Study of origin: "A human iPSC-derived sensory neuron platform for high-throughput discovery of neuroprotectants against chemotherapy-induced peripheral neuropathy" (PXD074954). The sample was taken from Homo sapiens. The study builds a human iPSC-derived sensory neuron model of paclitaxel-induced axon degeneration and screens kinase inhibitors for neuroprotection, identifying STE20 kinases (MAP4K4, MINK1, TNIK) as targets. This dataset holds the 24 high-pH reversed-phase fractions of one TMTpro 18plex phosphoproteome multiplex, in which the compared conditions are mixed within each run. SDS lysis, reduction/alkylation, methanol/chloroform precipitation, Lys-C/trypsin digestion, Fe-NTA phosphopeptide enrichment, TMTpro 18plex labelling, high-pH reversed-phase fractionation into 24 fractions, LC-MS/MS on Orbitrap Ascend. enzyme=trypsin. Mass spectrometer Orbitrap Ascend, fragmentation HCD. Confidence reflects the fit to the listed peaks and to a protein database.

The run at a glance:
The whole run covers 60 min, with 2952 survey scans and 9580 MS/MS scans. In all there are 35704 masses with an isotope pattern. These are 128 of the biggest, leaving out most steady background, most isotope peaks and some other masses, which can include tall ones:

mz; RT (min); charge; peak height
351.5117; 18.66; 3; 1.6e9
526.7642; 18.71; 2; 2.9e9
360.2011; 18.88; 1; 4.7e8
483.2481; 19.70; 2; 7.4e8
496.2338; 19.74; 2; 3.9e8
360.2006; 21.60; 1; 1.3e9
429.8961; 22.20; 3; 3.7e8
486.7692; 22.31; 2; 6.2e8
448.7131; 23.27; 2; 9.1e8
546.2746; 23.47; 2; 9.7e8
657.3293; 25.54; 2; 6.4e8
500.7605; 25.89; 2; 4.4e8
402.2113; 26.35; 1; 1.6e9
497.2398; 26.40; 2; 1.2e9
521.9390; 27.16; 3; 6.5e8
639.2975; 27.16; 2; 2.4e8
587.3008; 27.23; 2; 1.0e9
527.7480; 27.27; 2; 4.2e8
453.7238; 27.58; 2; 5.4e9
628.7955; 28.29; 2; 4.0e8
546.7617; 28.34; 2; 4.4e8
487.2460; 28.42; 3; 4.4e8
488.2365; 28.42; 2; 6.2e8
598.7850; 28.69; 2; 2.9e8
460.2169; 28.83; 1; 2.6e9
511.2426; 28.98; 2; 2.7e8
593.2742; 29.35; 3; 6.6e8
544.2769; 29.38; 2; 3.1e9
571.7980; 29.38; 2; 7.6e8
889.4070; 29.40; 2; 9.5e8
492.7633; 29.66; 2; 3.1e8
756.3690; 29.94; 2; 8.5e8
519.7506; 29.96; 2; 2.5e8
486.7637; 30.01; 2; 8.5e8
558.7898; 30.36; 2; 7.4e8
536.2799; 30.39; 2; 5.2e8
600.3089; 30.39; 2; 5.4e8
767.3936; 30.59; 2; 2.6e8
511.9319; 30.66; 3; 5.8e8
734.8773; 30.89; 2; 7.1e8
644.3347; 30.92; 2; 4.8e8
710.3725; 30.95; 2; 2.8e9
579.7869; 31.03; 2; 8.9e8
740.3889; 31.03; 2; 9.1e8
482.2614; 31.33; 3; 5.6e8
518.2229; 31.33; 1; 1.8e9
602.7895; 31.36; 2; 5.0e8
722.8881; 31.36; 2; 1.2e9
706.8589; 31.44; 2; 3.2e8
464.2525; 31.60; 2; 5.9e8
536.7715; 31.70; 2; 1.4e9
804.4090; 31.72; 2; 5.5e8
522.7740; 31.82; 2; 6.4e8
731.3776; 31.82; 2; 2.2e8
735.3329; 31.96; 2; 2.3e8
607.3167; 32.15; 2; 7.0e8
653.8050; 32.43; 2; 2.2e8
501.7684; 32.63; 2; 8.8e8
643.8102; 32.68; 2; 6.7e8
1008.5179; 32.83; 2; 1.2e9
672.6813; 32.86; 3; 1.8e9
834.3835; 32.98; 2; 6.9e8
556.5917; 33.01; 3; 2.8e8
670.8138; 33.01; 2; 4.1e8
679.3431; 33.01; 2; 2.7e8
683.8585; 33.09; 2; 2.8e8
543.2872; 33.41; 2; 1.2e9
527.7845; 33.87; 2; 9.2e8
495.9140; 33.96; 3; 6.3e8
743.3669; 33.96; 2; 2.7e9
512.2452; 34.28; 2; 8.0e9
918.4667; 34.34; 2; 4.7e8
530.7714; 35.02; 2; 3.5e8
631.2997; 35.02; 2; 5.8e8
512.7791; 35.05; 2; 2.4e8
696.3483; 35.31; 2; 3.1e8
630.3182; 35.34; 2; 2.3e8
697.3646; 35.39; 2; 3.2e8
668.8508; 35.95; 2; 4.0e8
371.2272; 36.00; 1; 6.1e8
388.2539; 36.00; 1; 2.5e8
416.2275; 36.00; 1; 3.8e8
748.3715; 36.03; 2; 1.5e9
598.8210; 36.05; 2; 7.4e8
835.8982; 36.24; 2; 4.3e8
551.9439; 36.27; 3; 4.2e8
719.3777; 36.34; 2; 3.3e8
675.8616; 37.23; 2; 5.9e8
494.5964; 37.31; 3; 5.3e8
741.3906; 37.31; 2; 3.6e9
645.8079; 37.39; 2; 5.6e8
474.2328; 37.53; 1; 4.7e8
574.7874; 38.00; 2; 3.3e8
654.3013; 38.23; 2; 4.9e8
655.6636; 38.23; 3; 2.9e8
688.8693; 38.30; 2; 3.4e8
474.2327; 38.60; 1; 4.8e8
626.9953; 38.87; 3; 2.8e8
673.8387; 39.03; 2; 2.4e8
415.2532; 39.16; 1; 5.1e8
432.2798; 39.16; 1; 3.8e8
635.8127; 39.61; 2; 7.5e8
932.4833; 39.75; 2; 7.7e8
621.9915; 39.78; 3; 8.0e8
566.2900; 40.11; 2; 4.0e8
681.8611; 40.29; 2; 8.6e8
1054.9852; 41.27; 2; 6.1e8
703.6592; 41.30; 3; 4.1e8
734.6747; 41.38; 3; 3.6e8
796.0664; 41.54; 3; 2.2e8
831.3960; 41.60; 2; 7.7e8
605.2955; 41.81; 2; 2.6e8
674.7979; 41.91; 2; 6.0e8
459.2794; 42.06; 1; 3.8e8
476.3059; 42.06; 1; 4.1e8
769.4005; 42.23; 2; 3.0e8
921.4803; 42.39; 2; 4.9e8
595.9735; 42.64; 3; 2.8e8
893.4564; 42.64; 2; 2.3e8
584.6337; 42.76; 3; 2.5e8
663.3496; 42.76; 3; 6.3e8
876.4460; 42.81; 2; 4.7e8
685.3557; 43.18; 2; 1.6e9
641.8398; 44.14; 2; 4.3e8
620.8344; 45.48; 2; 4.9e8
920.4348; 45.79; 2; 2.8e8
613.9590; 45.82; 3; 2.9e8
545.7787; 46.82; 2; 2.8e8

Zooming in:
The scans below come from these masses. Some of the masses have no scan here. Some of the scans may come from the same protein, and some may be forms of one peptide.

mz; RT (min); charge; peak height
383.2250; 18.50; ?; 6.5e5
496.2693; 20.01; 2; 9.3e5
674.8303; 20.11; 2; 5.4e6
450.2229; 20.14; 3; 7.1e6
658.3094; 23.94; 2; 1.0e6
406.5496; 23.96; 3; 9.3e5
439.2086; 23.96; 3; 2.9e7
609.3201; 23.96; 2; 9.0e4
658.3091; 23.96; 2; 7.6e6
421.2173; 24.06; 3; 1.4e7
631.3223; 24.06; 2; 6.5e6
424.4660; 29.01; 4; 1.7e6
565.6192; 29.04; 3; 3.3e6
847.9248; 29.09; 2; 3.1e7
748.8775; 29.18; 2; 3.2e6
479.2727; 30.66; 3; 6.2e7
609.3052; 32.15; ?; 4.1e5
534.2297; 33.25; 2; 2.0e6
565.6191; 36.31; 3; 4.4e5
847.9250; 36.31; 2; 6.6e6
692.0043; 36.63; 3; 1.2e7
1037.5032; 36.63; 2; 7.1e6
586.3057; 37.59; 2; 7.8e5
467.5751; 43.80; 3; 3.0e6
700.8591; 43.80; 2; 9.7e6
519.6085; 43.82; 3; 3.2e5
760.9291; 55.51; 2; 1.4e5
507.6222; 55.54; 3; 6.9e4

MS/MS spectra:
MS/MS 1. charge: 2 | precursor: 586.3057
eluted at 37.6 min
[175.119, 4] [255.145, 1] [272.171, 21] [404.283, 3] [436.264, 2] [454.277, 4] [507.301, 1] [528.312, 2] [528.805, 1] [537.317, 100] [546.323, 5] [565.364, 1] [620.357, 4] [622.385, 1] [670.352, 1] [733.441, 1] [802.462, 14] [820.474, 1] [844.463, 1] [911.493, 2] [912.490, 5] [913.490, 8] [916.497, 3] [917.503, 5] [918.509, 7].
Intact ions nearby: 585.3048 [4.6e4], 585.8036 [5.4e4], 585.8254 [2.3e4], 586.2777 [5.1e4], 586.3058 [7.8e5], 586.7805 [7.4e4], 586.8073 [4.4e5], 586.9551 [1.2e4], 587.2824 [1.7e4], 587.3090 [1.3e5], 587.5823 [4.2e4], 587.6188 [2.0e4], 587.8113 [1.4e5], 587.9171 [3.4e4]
Possible sequences:
1. (tmtpro)-VSELS(ph)PR, probability 99%
Protein: Thyroid hormone receptor-associated protein 3 (THRAP3, Q9Y2W1)
Identified fragments:
mz,ion
175.12,y1+
255.15,y2-NH3+
272.17,y2+
404.28,b1+
454.28,y4-H3PO4+
537.32,p-H3PO4++
620.36,b3+
670.35,y6-H3PO4+
733.44,b4+
802.46,b5-H3PO4+

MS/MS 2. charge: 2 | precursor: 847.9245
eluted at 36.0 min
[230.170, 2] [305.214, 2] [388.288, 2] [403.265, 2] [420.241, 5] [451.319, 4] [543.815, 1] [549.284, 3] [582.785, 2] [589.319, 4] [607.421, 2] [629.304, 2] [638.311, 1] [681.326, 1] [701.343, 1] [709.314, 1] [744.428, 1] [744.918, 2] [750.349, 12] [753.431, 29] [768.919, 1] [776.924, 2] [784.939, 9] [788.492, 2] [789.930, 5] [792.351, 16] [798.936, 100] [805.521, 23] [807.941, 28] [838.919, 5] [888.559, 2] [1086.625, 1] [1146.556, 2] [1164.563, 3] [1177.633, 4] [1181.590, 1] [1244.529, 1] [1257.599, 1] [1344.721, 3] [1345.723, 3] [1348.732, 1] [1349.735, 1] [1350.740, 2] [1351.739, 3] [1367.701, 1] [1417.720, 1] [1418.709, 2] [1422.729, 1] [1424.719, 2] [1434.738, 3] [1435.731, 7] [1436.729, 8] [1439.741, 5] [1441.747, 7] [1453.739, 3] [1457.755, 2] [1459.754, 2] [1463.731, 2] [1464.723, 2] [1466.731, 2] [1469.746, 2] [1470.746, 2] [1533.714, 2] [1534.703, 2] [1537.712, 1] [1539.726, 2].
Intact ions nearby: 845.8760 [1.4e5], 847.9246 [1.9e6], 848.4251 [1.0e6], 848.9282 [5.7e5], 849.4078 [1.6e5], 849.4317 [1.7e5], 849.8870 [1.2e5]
Possible sequences:
1. (tmtpro)-DEC(cam)T(ph)PTRK(tmtpro), probability 99%
Protein: U2 snRNP-associated SURP motif-containing protein (U2SURP, O15042)
Identified fragments:
mz,ion
305.21,whole tag
403.27,y4++
420.24,b1+
451.32,y1+
549.28,b2+
589.32,y7-H3PO4++
607.42,y2+
629.30,y7-H2O++
638.31,y7++
681.33,a3+
709.31,b3+
788.49,y4-NH3+
792.35,b4-H3PO4+
798.94,p-H3PO4++
805.52,y4+
838.92,p-H2O++
888.56,y5-H3PO4+
1146.56,y6+
1177.63,y7-H3PO4+
1244.53,b7+
1257.60,y7-H2O+

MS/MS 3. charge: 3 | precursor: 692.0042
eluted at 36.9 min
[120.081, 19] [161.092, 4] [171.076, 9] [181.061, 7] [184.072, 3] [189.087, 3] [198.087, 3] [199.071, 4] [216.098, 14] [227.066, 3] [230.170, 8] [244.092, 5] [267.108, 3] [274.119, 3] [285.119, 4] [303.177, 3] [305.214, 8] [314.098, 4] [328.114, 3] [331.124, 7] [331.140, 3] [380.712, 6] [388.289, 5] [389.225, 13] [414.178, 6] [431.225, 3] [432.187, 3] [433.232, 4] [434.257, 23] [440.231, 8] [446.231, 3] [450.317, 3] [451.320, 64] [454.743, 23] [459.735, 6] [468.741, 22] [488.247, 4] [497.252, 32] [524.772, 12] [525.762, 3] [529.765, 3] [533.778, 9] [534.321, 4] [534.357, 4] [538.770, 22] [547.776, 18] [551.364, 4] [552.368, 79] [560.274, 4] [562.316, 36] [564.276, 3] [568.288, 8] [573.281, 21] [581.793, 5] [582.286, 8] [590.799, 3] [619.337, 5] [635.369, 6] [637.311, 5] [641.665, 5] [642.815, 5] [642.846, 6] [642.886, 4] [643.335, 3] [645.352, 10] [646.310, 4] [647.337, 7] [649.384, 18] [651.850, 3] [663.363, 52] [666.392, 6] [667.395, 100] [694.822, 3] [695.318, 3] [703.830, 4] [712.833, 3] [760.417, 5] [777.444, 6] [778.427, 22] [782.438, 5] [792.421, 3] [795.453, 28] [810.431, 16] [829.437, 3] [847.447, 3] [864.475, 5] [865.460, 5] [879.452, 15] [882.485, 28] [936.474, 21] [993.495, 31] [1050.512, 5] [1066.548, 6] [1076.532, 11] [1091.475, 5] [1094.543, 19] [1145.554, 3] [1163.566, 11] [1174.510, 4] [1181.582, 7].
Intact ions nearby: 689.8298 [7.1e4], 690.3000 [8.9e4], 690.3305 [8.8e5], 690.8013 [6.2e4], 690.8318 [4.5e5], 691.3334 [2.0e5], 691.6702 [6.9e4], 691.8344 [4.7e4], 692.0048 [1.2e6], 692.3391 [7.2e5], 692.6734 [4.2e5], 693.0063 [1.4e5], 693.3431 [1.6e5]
Possible sequences:
1. (tmtpro)-EQTFS(ph)GGTSQDTK(tmtpro), probability 99%
Protein: Thyroid hormone receptor-associated protein 3 (THRAP3, Q9Y2W1)
Identified fragments:
mz,ion
120.08,imm. F
161.09,internal-TS-CO
171.08,internal-TS-H2O
189.09,internal-TS
198.09,internal-SQ-H2O
216.10,internal-SQ
244.09,internal-QD
305.21,whole tag
331.12,internal-SQD
389.23,y4-H2O++
433.23,y5-NH3++
434.26,b1+
451.32,y1+
534.32,a2+
534.36,y2-H2O+
552.37,y2+
562.32,b2+
635.37,a3+
645.35,b3-H2O+
649.38,y3-H2O+
663.36,b3+
667.40,y3+
777.44,y4-H2O+
778.43,y4-NH3+
782.44,a4+
792.42,b4-H2O+
795.45,y4+
810.43,b4+
864.48,y5-H2O+
865.46,y5-NH3+
879.45,b5-H3PO4+
882.49,y5+
936.47,b6-H3PO4+
993.50,b7-H3PO4+
1091.48,b7+
1094.54,b8-H3PO4+
1174.51,b8-H2O+
1181.58,b9-H3PO4+

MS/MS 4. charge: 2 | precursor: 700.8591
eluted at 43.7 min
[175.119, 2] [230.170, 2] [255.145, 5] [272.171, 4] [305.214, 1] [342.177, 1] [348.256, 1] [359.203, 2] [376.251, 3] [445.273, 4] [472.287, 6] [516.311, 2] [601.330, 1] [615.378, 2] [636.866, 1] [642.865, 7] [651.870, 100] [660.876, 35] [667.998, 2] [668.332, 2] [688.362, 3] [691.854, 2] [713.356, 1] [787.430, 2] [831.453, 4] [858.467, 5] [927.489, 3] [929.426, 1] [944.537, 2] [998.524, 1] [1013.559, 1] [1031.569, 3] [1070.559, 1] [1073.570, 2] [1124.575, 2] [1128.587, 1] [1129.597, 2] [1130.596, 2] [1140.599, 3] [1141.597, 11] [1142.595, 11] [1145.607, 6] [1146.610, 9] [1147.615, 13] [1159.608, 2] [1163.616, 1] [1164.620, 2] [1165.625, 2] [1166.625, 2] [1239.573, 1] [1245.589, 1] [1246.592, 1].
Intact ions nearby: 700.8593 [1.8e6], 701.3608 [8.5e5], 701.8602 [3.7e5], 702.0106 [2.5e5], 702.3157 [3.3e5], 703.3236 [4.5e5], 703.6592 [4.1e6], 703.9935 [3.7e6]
Possible sequences:
1. (tmtpro)-AS(ph)AVSELSPR, probability 99%
Protein: Thyroid hormone receptor-associated protein 3 (THRAP3, Q9Y2W1)
Identified fragments:
mz,ion
175.12,y1+
255.15,y2-NH3+
272.17,y2+
305.21,whole tag
342.18,y3-NH3+
348.26,a1+
359.20,y3+
376.25,b1+
445.27,b2-H3PO4+
472.29,y4+
516.31,b3-H3PO4+
601.33,y5+
615.38,b4-H3PO4+
651.87,p-H3PO4++
688.36,y6+
691.85,p-H2O++
713.36,b4+
787.43,y7+
831.45,b6-H3PO4+
858.47,y8+
927.49,y9-H3PO4+
929.43,b6+
944.54,b7-H3PO4+
1031.57,b8-H3PO4+

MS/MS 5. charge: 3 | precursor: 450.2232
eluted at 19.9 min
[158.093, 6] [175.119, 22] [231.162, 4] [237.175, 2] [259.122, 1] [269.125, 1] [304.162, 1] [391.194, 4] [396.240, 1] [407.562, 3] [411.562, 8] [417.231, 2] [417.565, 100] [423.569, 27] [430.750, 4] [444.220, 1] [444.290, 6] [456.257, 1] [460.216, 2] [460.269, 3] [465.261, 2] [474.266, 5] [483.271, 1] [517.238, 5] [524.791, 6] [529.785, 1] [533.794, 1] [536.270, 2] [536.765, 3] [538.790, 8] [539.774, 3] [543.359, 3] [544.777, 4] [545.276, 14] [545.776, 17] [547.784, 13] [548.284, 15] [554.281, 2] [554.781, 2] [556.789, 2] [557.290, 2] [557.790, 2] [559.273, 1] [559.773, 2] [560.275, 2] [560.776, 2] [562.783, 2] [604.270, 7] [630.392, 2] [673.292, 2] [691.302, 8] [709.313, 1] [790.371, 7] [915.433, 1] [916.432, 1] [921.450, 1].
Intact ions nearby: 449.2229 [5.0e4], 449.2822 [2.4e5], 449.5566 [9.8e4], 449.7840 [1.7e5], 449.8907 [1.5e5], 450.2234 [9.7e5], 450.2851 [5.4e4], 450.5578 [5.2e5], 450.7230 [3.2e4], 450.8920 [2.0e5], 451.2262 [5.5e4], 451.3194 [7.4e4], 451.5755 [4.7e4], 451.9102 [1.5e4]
Possible sequences:
1. (tmtpro)-RVSSGS(ph)SER, probability 98%
Protein: Cytokine-like nuclear factor N-PAC (GLYR1, Q49A26)
Identified fragments:
mz,ion
158.09,y1-NH3+
175.12,y1+
231.16,b1++
259.12,y5-H3PO4++
304.16,y2+
391.19,y3+
396.24,b5++
417.57,p-H3PO4+++
430.75,b6-H3PO4++
444.22,p-H2O+++
460.22,y4-H3PO4+
474.27,b7-H3PO4++
517.24,y5-H3PO4+
538.79,b8-H3PO4++
543.36,b2-NH3+
604.27,y6-H3PO4+
630.39,b3-NH3+
691.30,y7-H3PO4+
790.37,y8-H3PO4+

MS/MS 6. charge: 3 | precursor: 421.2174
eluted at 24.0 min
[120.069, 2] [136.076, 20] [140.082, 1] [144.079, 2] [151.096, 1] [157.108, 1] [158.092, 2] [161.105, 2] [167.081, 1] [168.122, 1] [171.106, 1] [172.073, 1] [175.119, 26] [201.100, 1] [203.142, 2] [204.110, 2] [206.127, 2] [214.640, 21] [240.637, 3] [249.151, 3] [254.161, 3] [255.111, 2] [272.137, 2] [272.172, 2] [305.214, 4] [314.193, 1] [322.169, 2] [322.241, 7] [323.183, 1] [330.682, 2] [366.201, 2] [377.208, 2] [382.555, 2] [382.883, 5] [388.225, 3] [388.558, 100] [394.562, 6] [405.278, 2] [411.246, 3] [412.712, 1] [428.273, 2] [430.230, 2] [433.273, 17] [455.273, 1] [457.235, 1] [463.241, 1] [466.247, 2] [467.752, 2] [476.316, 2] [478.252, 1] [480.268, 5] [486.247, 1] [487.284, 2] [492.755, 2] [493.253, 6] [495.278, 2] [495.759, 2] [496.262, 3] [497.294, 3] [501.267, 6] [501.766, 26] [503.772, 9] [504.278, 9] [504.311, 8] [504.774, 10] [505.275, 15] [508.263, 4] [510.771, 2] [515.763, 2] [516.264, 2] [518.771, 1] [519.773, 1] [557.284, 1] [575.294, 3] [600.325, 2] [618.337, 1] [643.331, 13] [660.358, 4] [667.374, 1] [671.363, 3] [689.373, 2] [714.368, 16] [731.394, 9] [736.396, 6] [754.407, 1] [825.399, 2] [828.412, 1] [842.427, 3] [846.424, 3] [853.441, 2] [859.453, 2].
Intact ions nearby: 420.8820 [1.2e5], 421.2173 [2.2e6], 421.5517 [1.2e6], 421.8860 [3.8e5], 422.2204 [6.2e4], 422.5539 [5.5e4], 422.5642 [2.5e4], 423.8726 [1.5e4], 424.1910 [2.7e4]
Possible sequences:
1. (tmtpro)-QAYS(ph)PRR, probability 90%
Protein: Thyroid hormone receptor-associated protein 3 (THRAP3, Q9Y2W1)
Identified fragments:
mz,ion
136.08,imm. Y
157.11,y1-H2O+
158.09,y1-NH3+
175.12,y1+
206.13,y3-NH3++
214.64,y3++
249.15,y4-H3PO4++
254.16,internal-PR
305.21,whole tag
314.19,y2-NH3+
330.68,y5-H3PO4++
366.20,y6-H3PO4++
388.56,p-H3PO4+++
405.28,a1+
411.25,y3-NH3+
428.27,y3+
433.27,b1+
476.32,a2+
487.28,b2-NH3+
495.28,b6-H3PO4++
497.29,y4-H3PO4+
504.31,b2+
660.36,y5-H3PO4+
667.37,b3+
731.39,y6-H3PO4+
736.40,b4-H3PO4+

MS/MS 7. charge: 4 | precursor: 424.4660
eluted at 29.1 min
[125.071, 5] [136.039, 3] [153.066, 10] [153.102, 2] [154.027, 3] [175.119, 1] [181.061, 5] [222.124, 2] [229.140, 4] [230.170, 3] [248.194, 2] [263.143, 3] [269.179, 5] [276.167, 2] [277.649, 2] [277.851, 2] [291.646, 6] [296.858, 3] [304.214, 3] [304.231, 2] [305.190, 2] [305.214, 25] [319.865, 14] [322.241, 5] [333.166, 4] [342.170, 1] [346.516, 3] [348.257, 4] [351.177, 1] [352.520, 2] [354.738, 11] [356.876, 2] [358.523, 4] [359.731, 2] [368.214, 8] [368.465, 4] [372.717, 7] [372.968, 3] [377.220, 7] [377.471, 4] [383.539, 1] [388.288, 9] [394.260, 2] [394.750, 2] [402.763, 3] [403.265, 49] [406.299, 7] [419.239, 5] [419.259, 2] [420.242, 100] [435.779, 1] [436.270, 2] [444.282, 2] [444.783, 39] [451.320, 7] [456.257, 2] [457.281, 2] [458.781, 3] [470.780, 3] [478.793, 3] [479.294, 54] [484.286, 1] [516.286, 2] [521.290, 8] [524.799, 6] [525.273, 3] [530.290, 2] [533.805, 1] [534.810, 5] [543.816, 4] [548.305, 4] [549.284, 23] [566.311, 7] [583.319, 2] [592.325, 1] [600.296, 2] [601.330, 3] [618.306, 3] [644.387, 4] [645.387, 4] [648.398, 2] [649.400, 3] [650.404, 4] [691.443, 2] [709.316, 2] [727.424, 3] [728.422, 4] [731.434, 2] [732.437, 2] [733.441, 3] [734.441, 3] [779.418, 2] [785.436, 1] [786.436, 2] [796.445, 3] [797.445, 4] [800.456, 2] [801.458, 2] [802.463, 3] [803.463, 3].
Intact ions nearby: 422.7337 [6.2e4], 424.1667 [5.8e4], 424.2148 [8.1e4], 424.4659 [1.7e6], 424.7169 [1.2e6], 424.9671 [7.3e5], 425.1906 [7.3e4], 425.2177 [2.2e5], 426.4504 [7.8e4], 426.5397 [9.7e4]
The same neutral mass as scan 2, at another charge, but 7 min earlier. Recurring here: that scan's b1+, b2+, b3+, y1+ and y4++.
Possible sequences:
1. (tmtpro)-DEC(cam)T(ph)PTRK(tmtpro), probability 99%
Protein: U2 snRNP-associated SURP motif-containing protein (U2SURP, O15042)
Identified fragments:
mz,ion
269.18,y4+++
304.21,y2++
305.21,whole tag
354.74,y3++
394.26,y4-H2O++
394.75,y4-NH3++
403.27,y4++
420.24,b1+
444.78,y5-H3PO4++
451.32,y1+
521.29,a2+
524.80,y6-H3PO4++
549.28,b2+
691.44,y3-NH3+
709.32,b3+

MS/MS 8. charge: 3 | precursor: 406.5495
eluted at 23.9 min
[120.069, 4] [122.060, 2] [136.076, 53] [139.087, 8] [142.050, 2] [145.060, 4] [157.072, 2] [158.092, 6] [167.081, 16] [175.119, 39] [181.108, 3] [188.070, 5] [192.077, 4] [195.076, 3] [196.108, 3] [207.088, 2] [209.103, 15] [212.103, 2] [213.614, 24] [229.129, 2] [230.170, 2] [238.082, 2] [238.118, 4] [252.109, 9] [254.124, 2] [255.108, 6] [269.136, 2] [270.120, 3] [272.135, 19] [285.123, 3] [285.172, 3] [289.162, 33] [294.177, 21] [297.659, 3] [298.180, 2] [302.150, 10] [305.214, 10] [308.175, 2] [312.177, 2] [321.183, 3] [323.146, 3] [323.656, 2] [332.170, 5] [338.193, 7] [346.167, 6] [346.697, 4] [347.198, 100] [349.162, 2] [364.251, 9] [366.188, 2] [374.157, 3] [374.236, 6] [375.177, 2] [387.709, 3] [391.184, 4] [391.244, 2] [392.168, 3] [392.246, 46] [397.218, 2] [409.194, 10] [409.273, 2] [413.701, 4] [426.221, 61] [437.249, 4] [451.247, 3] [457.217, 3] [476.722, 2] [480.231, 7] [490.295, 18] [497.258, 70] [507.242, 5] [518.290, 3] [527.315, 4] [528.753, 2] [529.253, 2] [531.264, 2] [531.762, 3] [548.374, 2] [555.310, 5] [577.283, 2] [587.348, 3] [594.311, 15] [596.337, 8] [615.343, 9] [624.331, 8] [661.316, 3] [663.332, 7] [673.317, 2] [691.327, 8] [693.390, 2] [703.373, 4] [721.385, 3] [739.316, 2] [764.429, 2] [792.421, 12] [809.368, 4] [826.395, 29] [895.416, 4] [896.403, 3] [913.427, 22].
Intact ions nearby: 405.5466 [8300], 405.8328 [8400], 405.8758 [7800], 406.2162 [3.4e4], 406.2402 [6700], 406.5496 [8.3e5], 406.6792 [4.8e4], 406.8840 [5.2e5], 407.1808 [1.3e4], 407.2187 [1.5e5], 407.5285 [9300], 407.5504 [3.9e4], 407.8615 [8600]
Possible sequences:
1. (tmtpro)-SYS(-h2o)PAHNR, probability 90%
Protein: Thyroid hormone receptor-associated protein 3 (THRAP3, Q9Y2W1)
Identified fragments:
mz,ion
136.08,imm. Y
139.09,internal-S(-h2o)P-CO
158.09,y1-NH3+
167.08,internal-S(-h2o)P
175.12,y1+
181.11,internal-AH-CO
209.10,internal-AH
213.61,y3++
238.12,internal-S(-h2o)PA
252.11,internal-HN
272.14,y2-NH3+
289.16,y2+
297.66,y5++
305.21,whole tag
323.15,internal-AHN
323.66,y6-NH3++
332.17,y6++
364.25,a1+
375.18,internal-S(-h2o)PAH
392.25,b1+
409.19,y3-NH3+
413.70,y7++
426.22,y3+
480.23,y4-NH3+
497.26,y4+
527.32,a2+
555.31,b2+
577.28,y5-NH3+
594.31,y5+
596.34,a3+
624.33,b3+
663.33,y6+
693.39,a4+
703.37,b4-H2O+
721.39,b4+
764.43,a5+
792.42,b5+
809.37,y7-NH3+
826.40,y7+

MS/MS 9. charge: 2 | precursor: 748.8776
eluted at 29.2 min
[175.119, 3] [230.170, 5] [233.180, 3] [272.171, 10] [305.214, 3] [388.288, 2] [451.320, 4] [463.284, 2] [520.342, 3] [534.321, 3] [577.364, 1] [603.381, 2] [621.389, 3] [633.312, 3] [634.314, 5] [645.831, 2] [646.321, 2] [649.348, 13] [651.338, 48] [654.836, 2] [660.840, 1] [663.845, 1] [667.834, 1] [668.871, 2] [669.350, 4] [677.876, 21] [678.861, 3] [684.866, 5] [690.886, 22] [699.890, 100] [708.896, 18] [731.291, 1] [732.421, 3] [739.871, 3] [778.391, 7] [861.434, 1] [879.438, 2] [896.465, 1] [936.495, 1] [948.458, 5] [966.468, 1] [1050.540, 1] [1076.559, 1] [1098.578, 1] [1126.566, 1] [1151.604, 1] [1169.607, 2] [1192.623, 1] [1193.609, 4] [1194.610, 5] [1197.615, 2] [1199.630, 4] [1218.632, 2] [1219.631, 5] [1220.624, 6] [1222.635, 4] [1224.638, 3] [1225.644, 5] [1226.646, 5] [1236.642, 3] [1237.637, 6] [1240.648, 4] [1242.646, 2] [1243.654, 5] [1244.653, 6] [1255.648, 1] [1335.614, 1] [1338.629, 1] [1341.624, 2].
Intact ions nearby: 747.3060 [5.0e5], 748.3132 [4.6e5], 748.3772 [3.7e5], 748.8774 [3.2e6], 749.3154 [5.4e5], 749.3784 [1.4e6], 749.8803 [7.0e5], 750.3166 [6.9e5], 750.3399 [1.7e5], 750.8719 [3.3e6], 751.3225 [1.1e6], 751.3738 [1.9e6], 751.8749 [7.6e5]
Possible sequences:
1. (tmtpro)-GTADETS(ph)K(tmtpro), probability 95%
Protein: AP-2 complex subunit mu (AP2M1, Q96CW1)
Identified fragments:
mz,ion
305.21,whole tag
451.32,y1+
463.28,b2+
520.34,y2-H3PO4+
534.32,b3+
621.39,y3-H3PO4+
649.35,b4+
699.89,p-H3PO4++
739.87,p-H2O++
778.39,b5+
861.43,b6-H2O+
879.44,b6+
936.50,y6-H3PO4+
948.46,b7-H3PO4+

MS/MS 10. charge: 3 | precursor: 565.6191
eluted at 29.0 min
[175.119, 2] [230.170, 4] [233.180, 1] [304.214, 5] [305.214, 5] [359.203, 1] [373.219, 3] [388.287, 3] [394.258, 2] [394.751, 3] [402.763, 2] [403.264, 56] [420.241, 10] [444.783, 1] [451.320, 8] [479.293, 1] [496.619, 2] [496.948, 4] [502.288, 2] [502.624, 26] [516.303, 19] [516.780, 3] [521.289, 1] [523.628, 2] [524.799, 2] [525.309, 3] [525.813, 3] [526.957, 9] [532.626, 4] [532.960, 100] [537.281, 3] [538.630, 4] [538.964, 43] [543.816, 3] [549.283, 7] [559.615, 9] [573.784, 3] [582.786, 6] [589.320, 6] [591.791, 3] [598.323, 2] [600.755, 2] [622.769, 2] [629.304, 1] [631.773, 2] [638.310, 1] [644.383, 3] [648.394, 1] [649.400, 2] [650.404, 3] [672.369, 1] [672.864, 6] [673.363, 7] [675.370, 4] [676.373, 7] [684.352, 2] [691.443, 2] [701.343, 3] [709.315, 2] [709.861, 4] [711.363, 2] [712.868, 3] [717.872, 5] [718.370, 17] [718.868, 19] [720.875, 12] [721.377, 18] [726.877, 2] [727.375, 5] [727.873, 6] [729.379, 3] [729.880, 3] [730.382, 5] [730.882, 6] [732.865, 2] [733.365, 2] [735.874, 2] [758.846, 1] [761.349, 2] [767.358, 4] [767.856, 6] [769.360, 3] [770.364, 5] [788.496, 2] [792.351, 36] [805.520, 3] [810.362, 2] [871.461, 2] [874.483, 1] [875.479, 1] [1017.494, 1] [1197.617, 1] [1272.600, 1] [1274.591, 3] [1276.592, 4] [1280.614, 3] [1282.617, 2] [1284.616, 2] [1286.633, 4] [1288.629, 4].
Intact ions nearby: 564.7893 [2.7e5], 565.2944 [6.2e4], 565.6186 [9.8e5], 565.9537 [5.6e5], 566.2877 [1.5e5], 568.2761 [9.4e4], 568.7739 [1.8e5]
Same neutral mass as scan 7, at another charge and at about the same time. The peaks in common include scan 7's b1+, b2+, b3+, y1+, y2++ and y4++.
Possible sequences:
1. (tmtpro)-DEC(cam)T(ph)PTRK(tmtpro), probability 99%
Protein: U2 snRNP-associated SURP motif-containing protein (U2SURP, O15042)
Identified fragments:
mz,ion
304.21,y2++
305.21,whole tag
394.26,y4-H2O++
394.75,y4-NH3++
403.26,y4++
420.24,b1+
444.78,y5-H3PO4++
451.32,y1+
521.29,a2+
524.80,y6-H3PO4++
532.96,p-H3PO4+++
549.28,b2+
559.62,p-H2O+++
573.78,y6++
589.32,y7-H3PO4++
622.77,b7++
629.30,y7-H2O++
638.31,y7++
691.44,y3-NH3+
709.32,b3+
788.50,y4-NH3+
792.35,b4-H3PO4+
805.52,y4+

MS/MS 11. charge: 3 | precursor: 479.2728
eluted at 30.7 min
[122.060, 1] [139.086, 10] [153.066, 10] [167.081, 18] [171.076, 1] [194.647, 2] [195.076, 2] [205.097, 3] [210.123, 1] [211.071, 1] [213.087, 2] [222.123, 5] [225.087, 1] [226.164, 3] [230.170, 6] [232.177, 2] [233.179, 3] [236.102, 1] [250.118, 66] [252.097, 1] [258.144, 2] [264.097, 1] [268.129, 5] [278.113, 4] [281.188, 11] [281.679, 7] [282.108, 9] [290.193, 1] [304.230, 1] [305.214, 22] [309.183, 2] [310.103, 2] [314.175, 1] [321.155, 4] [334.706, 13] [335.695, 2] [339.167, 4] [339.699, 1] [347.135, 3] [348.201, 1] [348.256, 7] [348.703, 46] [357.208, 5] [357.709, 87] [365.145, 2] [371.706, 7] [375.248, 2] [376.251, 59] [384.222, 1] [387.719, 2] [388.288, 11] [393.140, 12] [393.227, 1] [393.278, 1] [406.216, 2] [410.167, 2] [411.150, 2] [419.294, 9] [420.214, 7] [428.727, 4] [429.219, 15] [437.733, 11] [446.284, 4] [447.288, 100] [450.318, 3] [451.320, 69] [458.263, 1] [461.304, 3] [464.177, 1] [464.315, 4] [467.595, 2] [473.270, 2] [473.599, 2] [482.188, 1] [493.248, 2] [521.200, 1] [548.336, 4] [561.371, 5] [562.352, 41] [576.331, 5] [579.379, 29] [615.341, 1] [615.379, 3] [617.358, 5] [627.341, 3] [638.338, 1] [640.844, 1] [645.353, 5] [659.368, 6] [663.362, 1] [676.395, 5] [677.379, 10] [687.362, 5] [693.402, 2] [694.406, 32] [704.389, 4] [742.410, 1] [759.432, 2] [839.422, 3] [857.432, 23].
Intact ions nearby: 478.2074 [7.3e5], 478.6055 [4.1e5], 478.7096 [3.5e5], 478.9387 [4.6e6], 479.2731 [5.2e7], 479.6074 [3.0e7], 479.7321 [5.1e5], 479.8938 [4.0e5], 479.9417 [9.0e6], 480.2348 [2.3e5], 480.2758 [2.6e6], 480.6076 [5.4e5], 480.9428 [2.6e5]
Possible sequences: no peptide assigned

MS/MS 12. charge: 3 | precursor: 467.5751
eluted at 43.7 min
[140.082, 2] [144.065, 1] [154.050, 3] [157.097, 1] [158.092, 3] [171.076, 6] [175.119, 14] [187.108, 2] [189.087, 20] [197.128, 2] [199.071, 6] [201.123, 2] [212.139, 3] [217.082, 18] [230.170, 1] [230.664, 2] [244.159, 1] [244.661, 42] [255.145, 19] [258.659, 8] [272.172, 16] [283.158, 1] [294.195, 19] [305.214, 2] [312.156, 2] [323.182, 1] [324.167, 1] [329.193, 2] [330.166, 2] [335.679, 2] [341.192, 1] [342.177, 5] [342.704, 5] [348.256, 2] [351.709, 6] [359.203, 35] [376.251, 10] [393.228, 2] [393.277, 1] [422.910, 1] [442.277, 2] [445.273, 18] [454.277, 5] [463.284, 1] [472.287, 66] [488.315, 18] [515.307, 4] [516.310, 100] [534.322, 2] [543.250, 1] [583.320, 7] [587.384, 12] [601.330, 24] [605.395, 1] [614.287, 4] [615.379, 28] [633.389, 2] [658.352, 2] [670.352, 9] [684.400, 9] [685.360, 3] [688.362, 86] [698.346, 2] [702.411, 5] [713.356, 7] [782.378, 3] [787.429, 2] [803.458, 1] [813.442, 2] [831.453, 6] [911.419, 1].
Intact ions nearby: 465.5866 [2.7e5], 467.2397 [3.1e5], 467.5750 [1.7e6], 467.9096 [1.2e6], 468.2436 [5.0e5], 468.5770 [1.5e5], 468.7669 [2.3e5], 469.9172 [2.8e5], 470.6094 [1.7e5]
The same neutral mass as scan 4, at another charge and at about the same time. Shared peaks include scan 4's b4+, y1+, y2+, y3+, y4+, y5+, y6+ and y7+.
Possible sequences:
1. (tmtpro)-AS(ph)AVSELSPR, probability 99%
Protein: Thyroid hormone receptor-associated protein 3 (THRAP3, Q9Y2W1)
Identified fragments:
mz,ion
158.09,y1-NH3+
175.12,y1+
187.11,internal-VS
189.09,internal-SE-CO
199.07,internal-SE-H2O
201.12,internal-LS
217.08,internal-SE
255.15,y2-NH3+
272.17,y2+
305.21,whole tag
312.16,internal-SEL-H2O
330.17,internal-SEL
335.68,y6-H2O++
341.19,y3-H2O+
342.18,y3-NH3+
348.26,a1+
359.20,y3+
376.25,b1+
445.27,b2-H3PO4+
454.28,y4-H2O+
472.29,y4+
516.31,b3-H3PO4+
543.25,b2+
583.32,y5-H2O+
601.33,y5+
614.29,b3+
615.38,b4-H3PO4+
670.35,y6-H2O+
685.36,a4+
688.36,y6+
702.41,b5-H3PO4+
713.36,b4+
782.38,b5-H2O+
787.43,y7+
831.45,b6-H3PO4+
911.42,b6-H2O+

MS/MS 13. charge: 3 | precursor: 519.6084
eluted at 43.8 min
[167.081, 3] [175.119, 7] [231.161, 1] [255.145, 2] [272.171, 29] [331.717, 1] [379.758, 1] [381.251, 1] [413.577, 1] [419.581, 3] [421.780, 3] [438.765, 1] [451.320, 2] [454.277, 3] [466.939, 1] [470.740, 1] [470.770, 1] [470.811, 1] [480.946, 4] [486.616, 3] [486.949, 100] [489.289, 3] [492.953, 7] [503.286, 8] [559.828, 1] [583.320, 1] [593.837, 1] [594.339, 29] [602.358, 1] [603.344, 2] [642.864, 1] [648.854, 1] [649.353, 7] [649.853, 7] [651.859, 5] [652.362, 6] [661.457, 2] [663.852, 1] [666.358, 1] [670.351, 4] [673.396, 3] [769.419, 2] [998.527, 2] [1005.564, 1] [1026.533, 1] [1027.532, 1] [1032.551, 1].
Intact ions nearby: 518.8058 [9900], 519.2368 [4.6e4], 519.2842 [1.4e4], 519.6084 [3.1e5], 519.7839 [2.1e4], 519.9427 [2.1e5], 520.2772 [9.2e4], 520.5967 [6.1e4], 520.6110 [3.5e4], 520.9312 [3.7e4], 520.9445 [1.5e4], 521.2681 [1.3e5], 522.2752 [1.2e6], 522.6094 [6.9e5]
Compared with scan 1, this peptide measures about 385.21 Da heavier. The peaks in common include that scan's y1+ and y2+. Moved by the same mass: that scan's b3+ to 1005.56 (b7+ here).
Possible sequences:
1. (tmtpro)-RASAVSELS(ph)PR, probability 99%
Protein: Thyroid hormone receptor-associated protein 3 (THRAP3, Q9Y2W1)
Identified fragments:
mz,ion
175.12,y1+
231.16,b1++
255.15,y2-NH3+
272.17,y2+
438.77,b6++
454.28,y4-H3PO4+
486.95,p-H3PO4+++
503.29,b7++
559.83,b8++
583.32,y5-H3PO4+
594.34,b9-H3PO4++
602.36,b3-NH3+
642.86,b10-H3PO4++
670.35,y6-H3PO4+
673.40,b4-NH3+
769.42,y7-H3PO4+
998.53,y10-H3PO4+
1005.56,b7+

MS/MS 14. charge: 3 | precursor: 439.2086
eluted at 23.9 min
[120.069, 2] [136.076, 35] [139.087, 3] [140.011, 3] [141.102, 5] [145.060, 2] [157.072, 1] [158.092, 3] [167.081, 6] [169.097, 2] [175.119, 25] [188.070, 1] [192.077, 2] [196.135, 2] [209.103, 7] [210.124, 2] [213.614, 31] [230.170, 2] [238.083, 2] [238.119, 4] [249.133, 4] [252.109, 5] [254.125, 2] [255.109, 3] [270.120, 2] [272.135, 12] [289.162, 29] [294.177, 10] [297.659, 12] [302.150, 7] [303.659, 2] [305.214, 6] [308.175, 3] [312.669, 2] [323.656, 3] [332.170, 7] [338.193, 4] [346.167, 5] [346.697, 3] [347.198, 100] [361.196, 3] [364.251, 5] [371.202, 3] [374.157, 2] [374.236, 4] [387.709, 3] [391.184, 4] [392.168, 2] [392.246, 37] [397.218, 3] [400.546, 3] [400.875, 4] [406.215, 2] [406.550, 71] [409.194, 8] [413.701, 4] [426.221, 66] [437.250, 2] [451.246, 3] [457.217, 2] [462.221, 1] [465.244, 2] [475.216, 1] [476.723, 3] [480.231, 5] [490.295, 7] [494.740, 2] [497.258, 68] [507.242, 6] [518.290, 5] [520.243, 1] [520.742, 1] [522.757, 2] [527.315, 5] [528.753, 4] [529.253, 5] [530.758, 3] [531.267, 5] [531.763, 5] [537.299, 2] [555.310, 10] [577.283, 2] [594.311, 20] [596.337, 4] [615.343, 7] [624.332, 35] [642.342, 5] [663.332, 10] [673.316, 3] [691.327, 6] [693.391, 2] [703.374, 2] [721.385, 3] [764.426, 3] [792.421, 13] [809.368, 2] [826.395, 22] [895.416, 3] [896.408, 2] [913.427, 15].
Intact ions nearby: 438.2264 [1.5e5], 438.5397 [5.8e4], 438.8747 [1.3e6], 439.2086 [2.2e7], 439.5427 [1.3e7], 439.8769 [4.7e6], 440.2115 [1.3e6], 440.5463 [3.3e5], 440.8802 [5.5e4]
Relative to scan 8, the neutral mass is about 97.98 Da heavier. Shared peaks include that scan's b2+, y1+, y2+, y3+, y3++, y4+, y5+ and y5++.
Possible sequences:
1. (tmtpro)-SYS(ph)PAHNR, probability 99%
Protein: Thyroid hormone receptor-associated protein 3 (THRAP3, Q9Y2W1)
Identified fragments:
mz,ion
136.08,imm. Y
141.10,internal-PA-CO
158.09,y1-NH3+
169.10,internal-PA
175.12,y1+
209.10,internal-AH
213.61,y3++
249.13,y4++
252.11,internal-HN
272.14,y2-NH3+
289.16,y2+
297.66,y5++
305.21,whole tag
332.17,y6-H3PO4++
364.25,a1+
392.25,b1+
406.55,p-H3PO4+++
409.19,y3-NH3+
413.70,y7-H3PO4++
426.22,y3+
465.24,b6-H3PO4++
480.23,y4-NH3+
497.26,y4+
527.32,a2+
537.30,b2-H2O+
555.31,b2+
577.28,y5-NH3+
594.31,y5+
624.33,b3-H3PO4+
663.33,y6-H3PO4+
721.39,b4-H3PO4+
792.42,b5-H3PO4+
826.40,y7-H3PO4+

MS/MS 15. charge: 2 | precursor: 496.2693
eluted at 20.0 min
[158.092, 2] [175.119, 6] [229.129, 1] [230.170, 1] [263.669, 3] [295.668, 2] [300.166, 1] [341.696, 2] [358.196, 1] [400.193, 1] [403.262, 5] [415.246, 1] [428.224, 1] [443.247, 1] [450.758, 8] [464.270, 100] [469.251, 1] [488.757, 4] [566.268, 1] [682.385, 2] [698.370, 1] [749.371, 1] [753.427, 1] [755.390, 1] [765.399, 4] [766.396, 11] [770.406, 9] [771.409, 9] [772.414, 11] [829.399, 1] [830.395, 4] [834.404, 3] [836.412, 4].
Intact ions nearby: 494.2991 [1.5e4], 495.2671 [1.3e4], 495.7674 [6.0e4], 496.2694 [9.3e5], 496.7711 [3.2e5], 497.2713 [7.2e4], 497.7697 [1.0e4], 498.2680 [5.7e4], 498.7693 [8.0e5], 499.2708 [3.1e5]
Possible sequences:
1. (tmtpro)-T(-h2o)GPM(ox)GAR, probability 35%
Protein: Collagen alpha-3(V) chain (COL5A3, P25940), if the peptide is right
Identified fragments:
mz,ion
158.09,y1-NH3+
175.12,y1+
229.13,y2-NH3+
464.27,p-CH4SO++
682.39,b5-CH4SO+

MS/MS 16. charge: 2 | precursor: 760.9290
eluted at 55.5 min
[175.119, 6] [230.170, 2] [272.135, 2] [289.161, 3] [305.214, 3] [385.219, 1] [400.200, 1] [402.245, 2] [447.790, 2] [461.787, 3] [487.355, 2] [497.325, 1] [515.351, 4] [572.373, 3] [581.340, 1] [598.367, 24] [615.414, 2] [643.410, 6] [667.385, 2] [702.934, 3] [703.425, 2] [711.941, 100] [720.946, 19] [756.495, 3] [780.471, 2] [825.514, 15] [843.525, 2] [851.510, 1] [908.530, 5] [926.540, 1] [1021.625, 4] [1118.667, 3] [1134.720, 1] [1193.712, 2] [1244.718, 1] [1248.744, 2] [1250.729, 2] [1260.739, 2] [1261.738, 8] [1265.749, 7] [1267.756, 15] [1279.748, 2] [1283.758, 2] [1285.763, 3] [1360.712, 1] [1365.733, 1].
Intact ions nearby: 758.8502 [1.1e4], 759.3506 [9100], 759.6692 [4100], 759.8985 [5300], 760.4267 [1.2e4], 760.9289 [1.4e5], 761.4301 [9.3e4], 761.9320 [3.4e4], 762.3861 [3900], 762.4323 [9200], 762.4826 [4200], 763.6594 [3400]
Possible sequences:
1. (tmtpro)-PLGAIS(ph)PVLNR, probability 99%
Protein: PDZ domain-containing protein 8 (PDZD8, Q8NEN9)
Identified fragments:
mz,ion
175.12,y1+
272.14,y2-NH3+
289.16,y2+
305.21,whole tag
385.22,y3-NH3+
402.25,y3+
487.36,a2+
515.35,b2+
572.37,b3+
581.34,y5-NH3+
598.37,y5+
615.41,a4+
643.41,b4+
667.39,y6-H3PO4+
711.94,p-H3PO4++
756.50,b5+
780.47,y7-H3PO4+
825.51,b6-H3PO4+
851.51,y8-H3PO4+
908.53,y9-H3PO4+
1134.72,b9-H3PO4+

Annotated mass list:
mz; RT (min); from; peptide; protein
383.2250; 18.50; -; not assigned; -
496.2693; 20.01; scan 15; (tmtpro)-T(-h2o)GPM(ox)GAR (only a guess); COL5A3, if the peptide is right
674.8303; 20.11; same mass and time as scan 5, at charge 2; (tmtpro)-RVSSGS(ph)SER; GLYR1
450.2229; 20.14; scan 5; (tmtpro)-RVSSGS(ph)SER; GLYR1
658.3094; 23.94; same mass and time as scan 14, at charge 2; (tmtpro)-SYS(ph)PAHNR; THRAP3
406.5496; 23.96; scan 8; (tmtpro)-SYS(-h2o)PAHNR; THRAP3
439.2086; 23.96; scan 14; (tmtpro)-SYS(ph)PAHNR; THRAP3
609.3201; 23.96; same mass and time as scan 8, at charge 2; (tmtpro)-SYS(-h2o)PAHNR; THRAP3
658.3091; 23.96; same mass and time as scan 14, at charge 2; (tmtpro)-SYS(ph)PAHNR; THRAP3
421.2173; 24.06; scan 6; (tmtpro)-QAYS(ph)PRR; THRAP3
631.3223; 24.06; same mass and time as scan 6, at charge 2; (tmtpro)-QAYS(ph)PRR; THRAP3
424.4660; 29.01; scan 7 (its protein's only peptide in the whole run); (tmtpro)-DEC(cam)T(ph)PTRK(tmtpro); U2SURP (rests on one peptide)
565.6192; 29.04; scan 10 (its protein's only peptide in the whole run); (tmtpro)-DEC(cam)T(ph)PTRK(tmtpro); U2SURP (rests on one peptide)
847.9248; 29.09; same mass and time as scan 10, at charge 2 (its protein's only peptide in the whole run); (tmtpro)-DEC(cam)T(ph)PTRK(tmtpro); U2SURP (rests on one peptide)
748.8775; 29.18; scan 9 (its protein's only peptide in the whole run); (tmtpro)-GTADETS(ph)K(tmtpro); AP2M1 (rests on one peptide)
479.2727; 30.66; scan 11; not assigned; -
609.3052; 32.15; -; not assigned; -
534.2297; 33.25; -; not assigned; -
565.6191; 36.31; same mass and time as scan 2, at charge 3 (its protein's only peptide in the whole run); (tmtpro)-DEC(cam)T(ph)PTRK(tmtpro); U2SURP (rests on one peptide)
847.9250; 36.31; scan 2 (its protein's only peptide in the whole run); (tmtpro)-DEC(cam)T(ph)PTRK(tmtpro); U2SURP (rests on one peptide)
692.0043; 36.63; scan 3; (tmtpro)-EQTFS(ph)GGTSQDTK(tmtpro); THRAP3
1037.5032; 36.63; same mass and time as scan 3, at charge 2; (tmtpro)-EQTFS(ph)GGTSQDTK(tmtpro); THRAP3
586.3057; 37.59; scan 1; (tmtpro)-VSELS(ph)PR; THRAP3
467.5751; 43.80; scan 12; (tmtpro)-AS(ph)AVSELSPR; THRAP3
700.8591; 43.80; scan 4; (tmtpro)-AS(ph)AVSELSPR; THRAP3
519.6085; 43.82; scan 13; (tmtpro)-RASAVSELS(ph)PR; THRAP3
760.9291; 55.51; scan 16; (tmtpro)-PLGAIS(ph)PVLNR; PDZD8
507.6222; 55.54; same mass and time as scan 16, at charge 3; (tmtpro)-PLGAIS(ph)PVLNR; PDZD8

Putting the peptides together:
- Scans 1, 3, 4, 6, 8, 12, 13 and 14: 6 peptides of Thyroid hormone receptor-associated protein 3 (THRAP3, Q9Y2W1). These scans cover residues 53-60, 116-122, 203-215 and 235-245 of its 955 residues.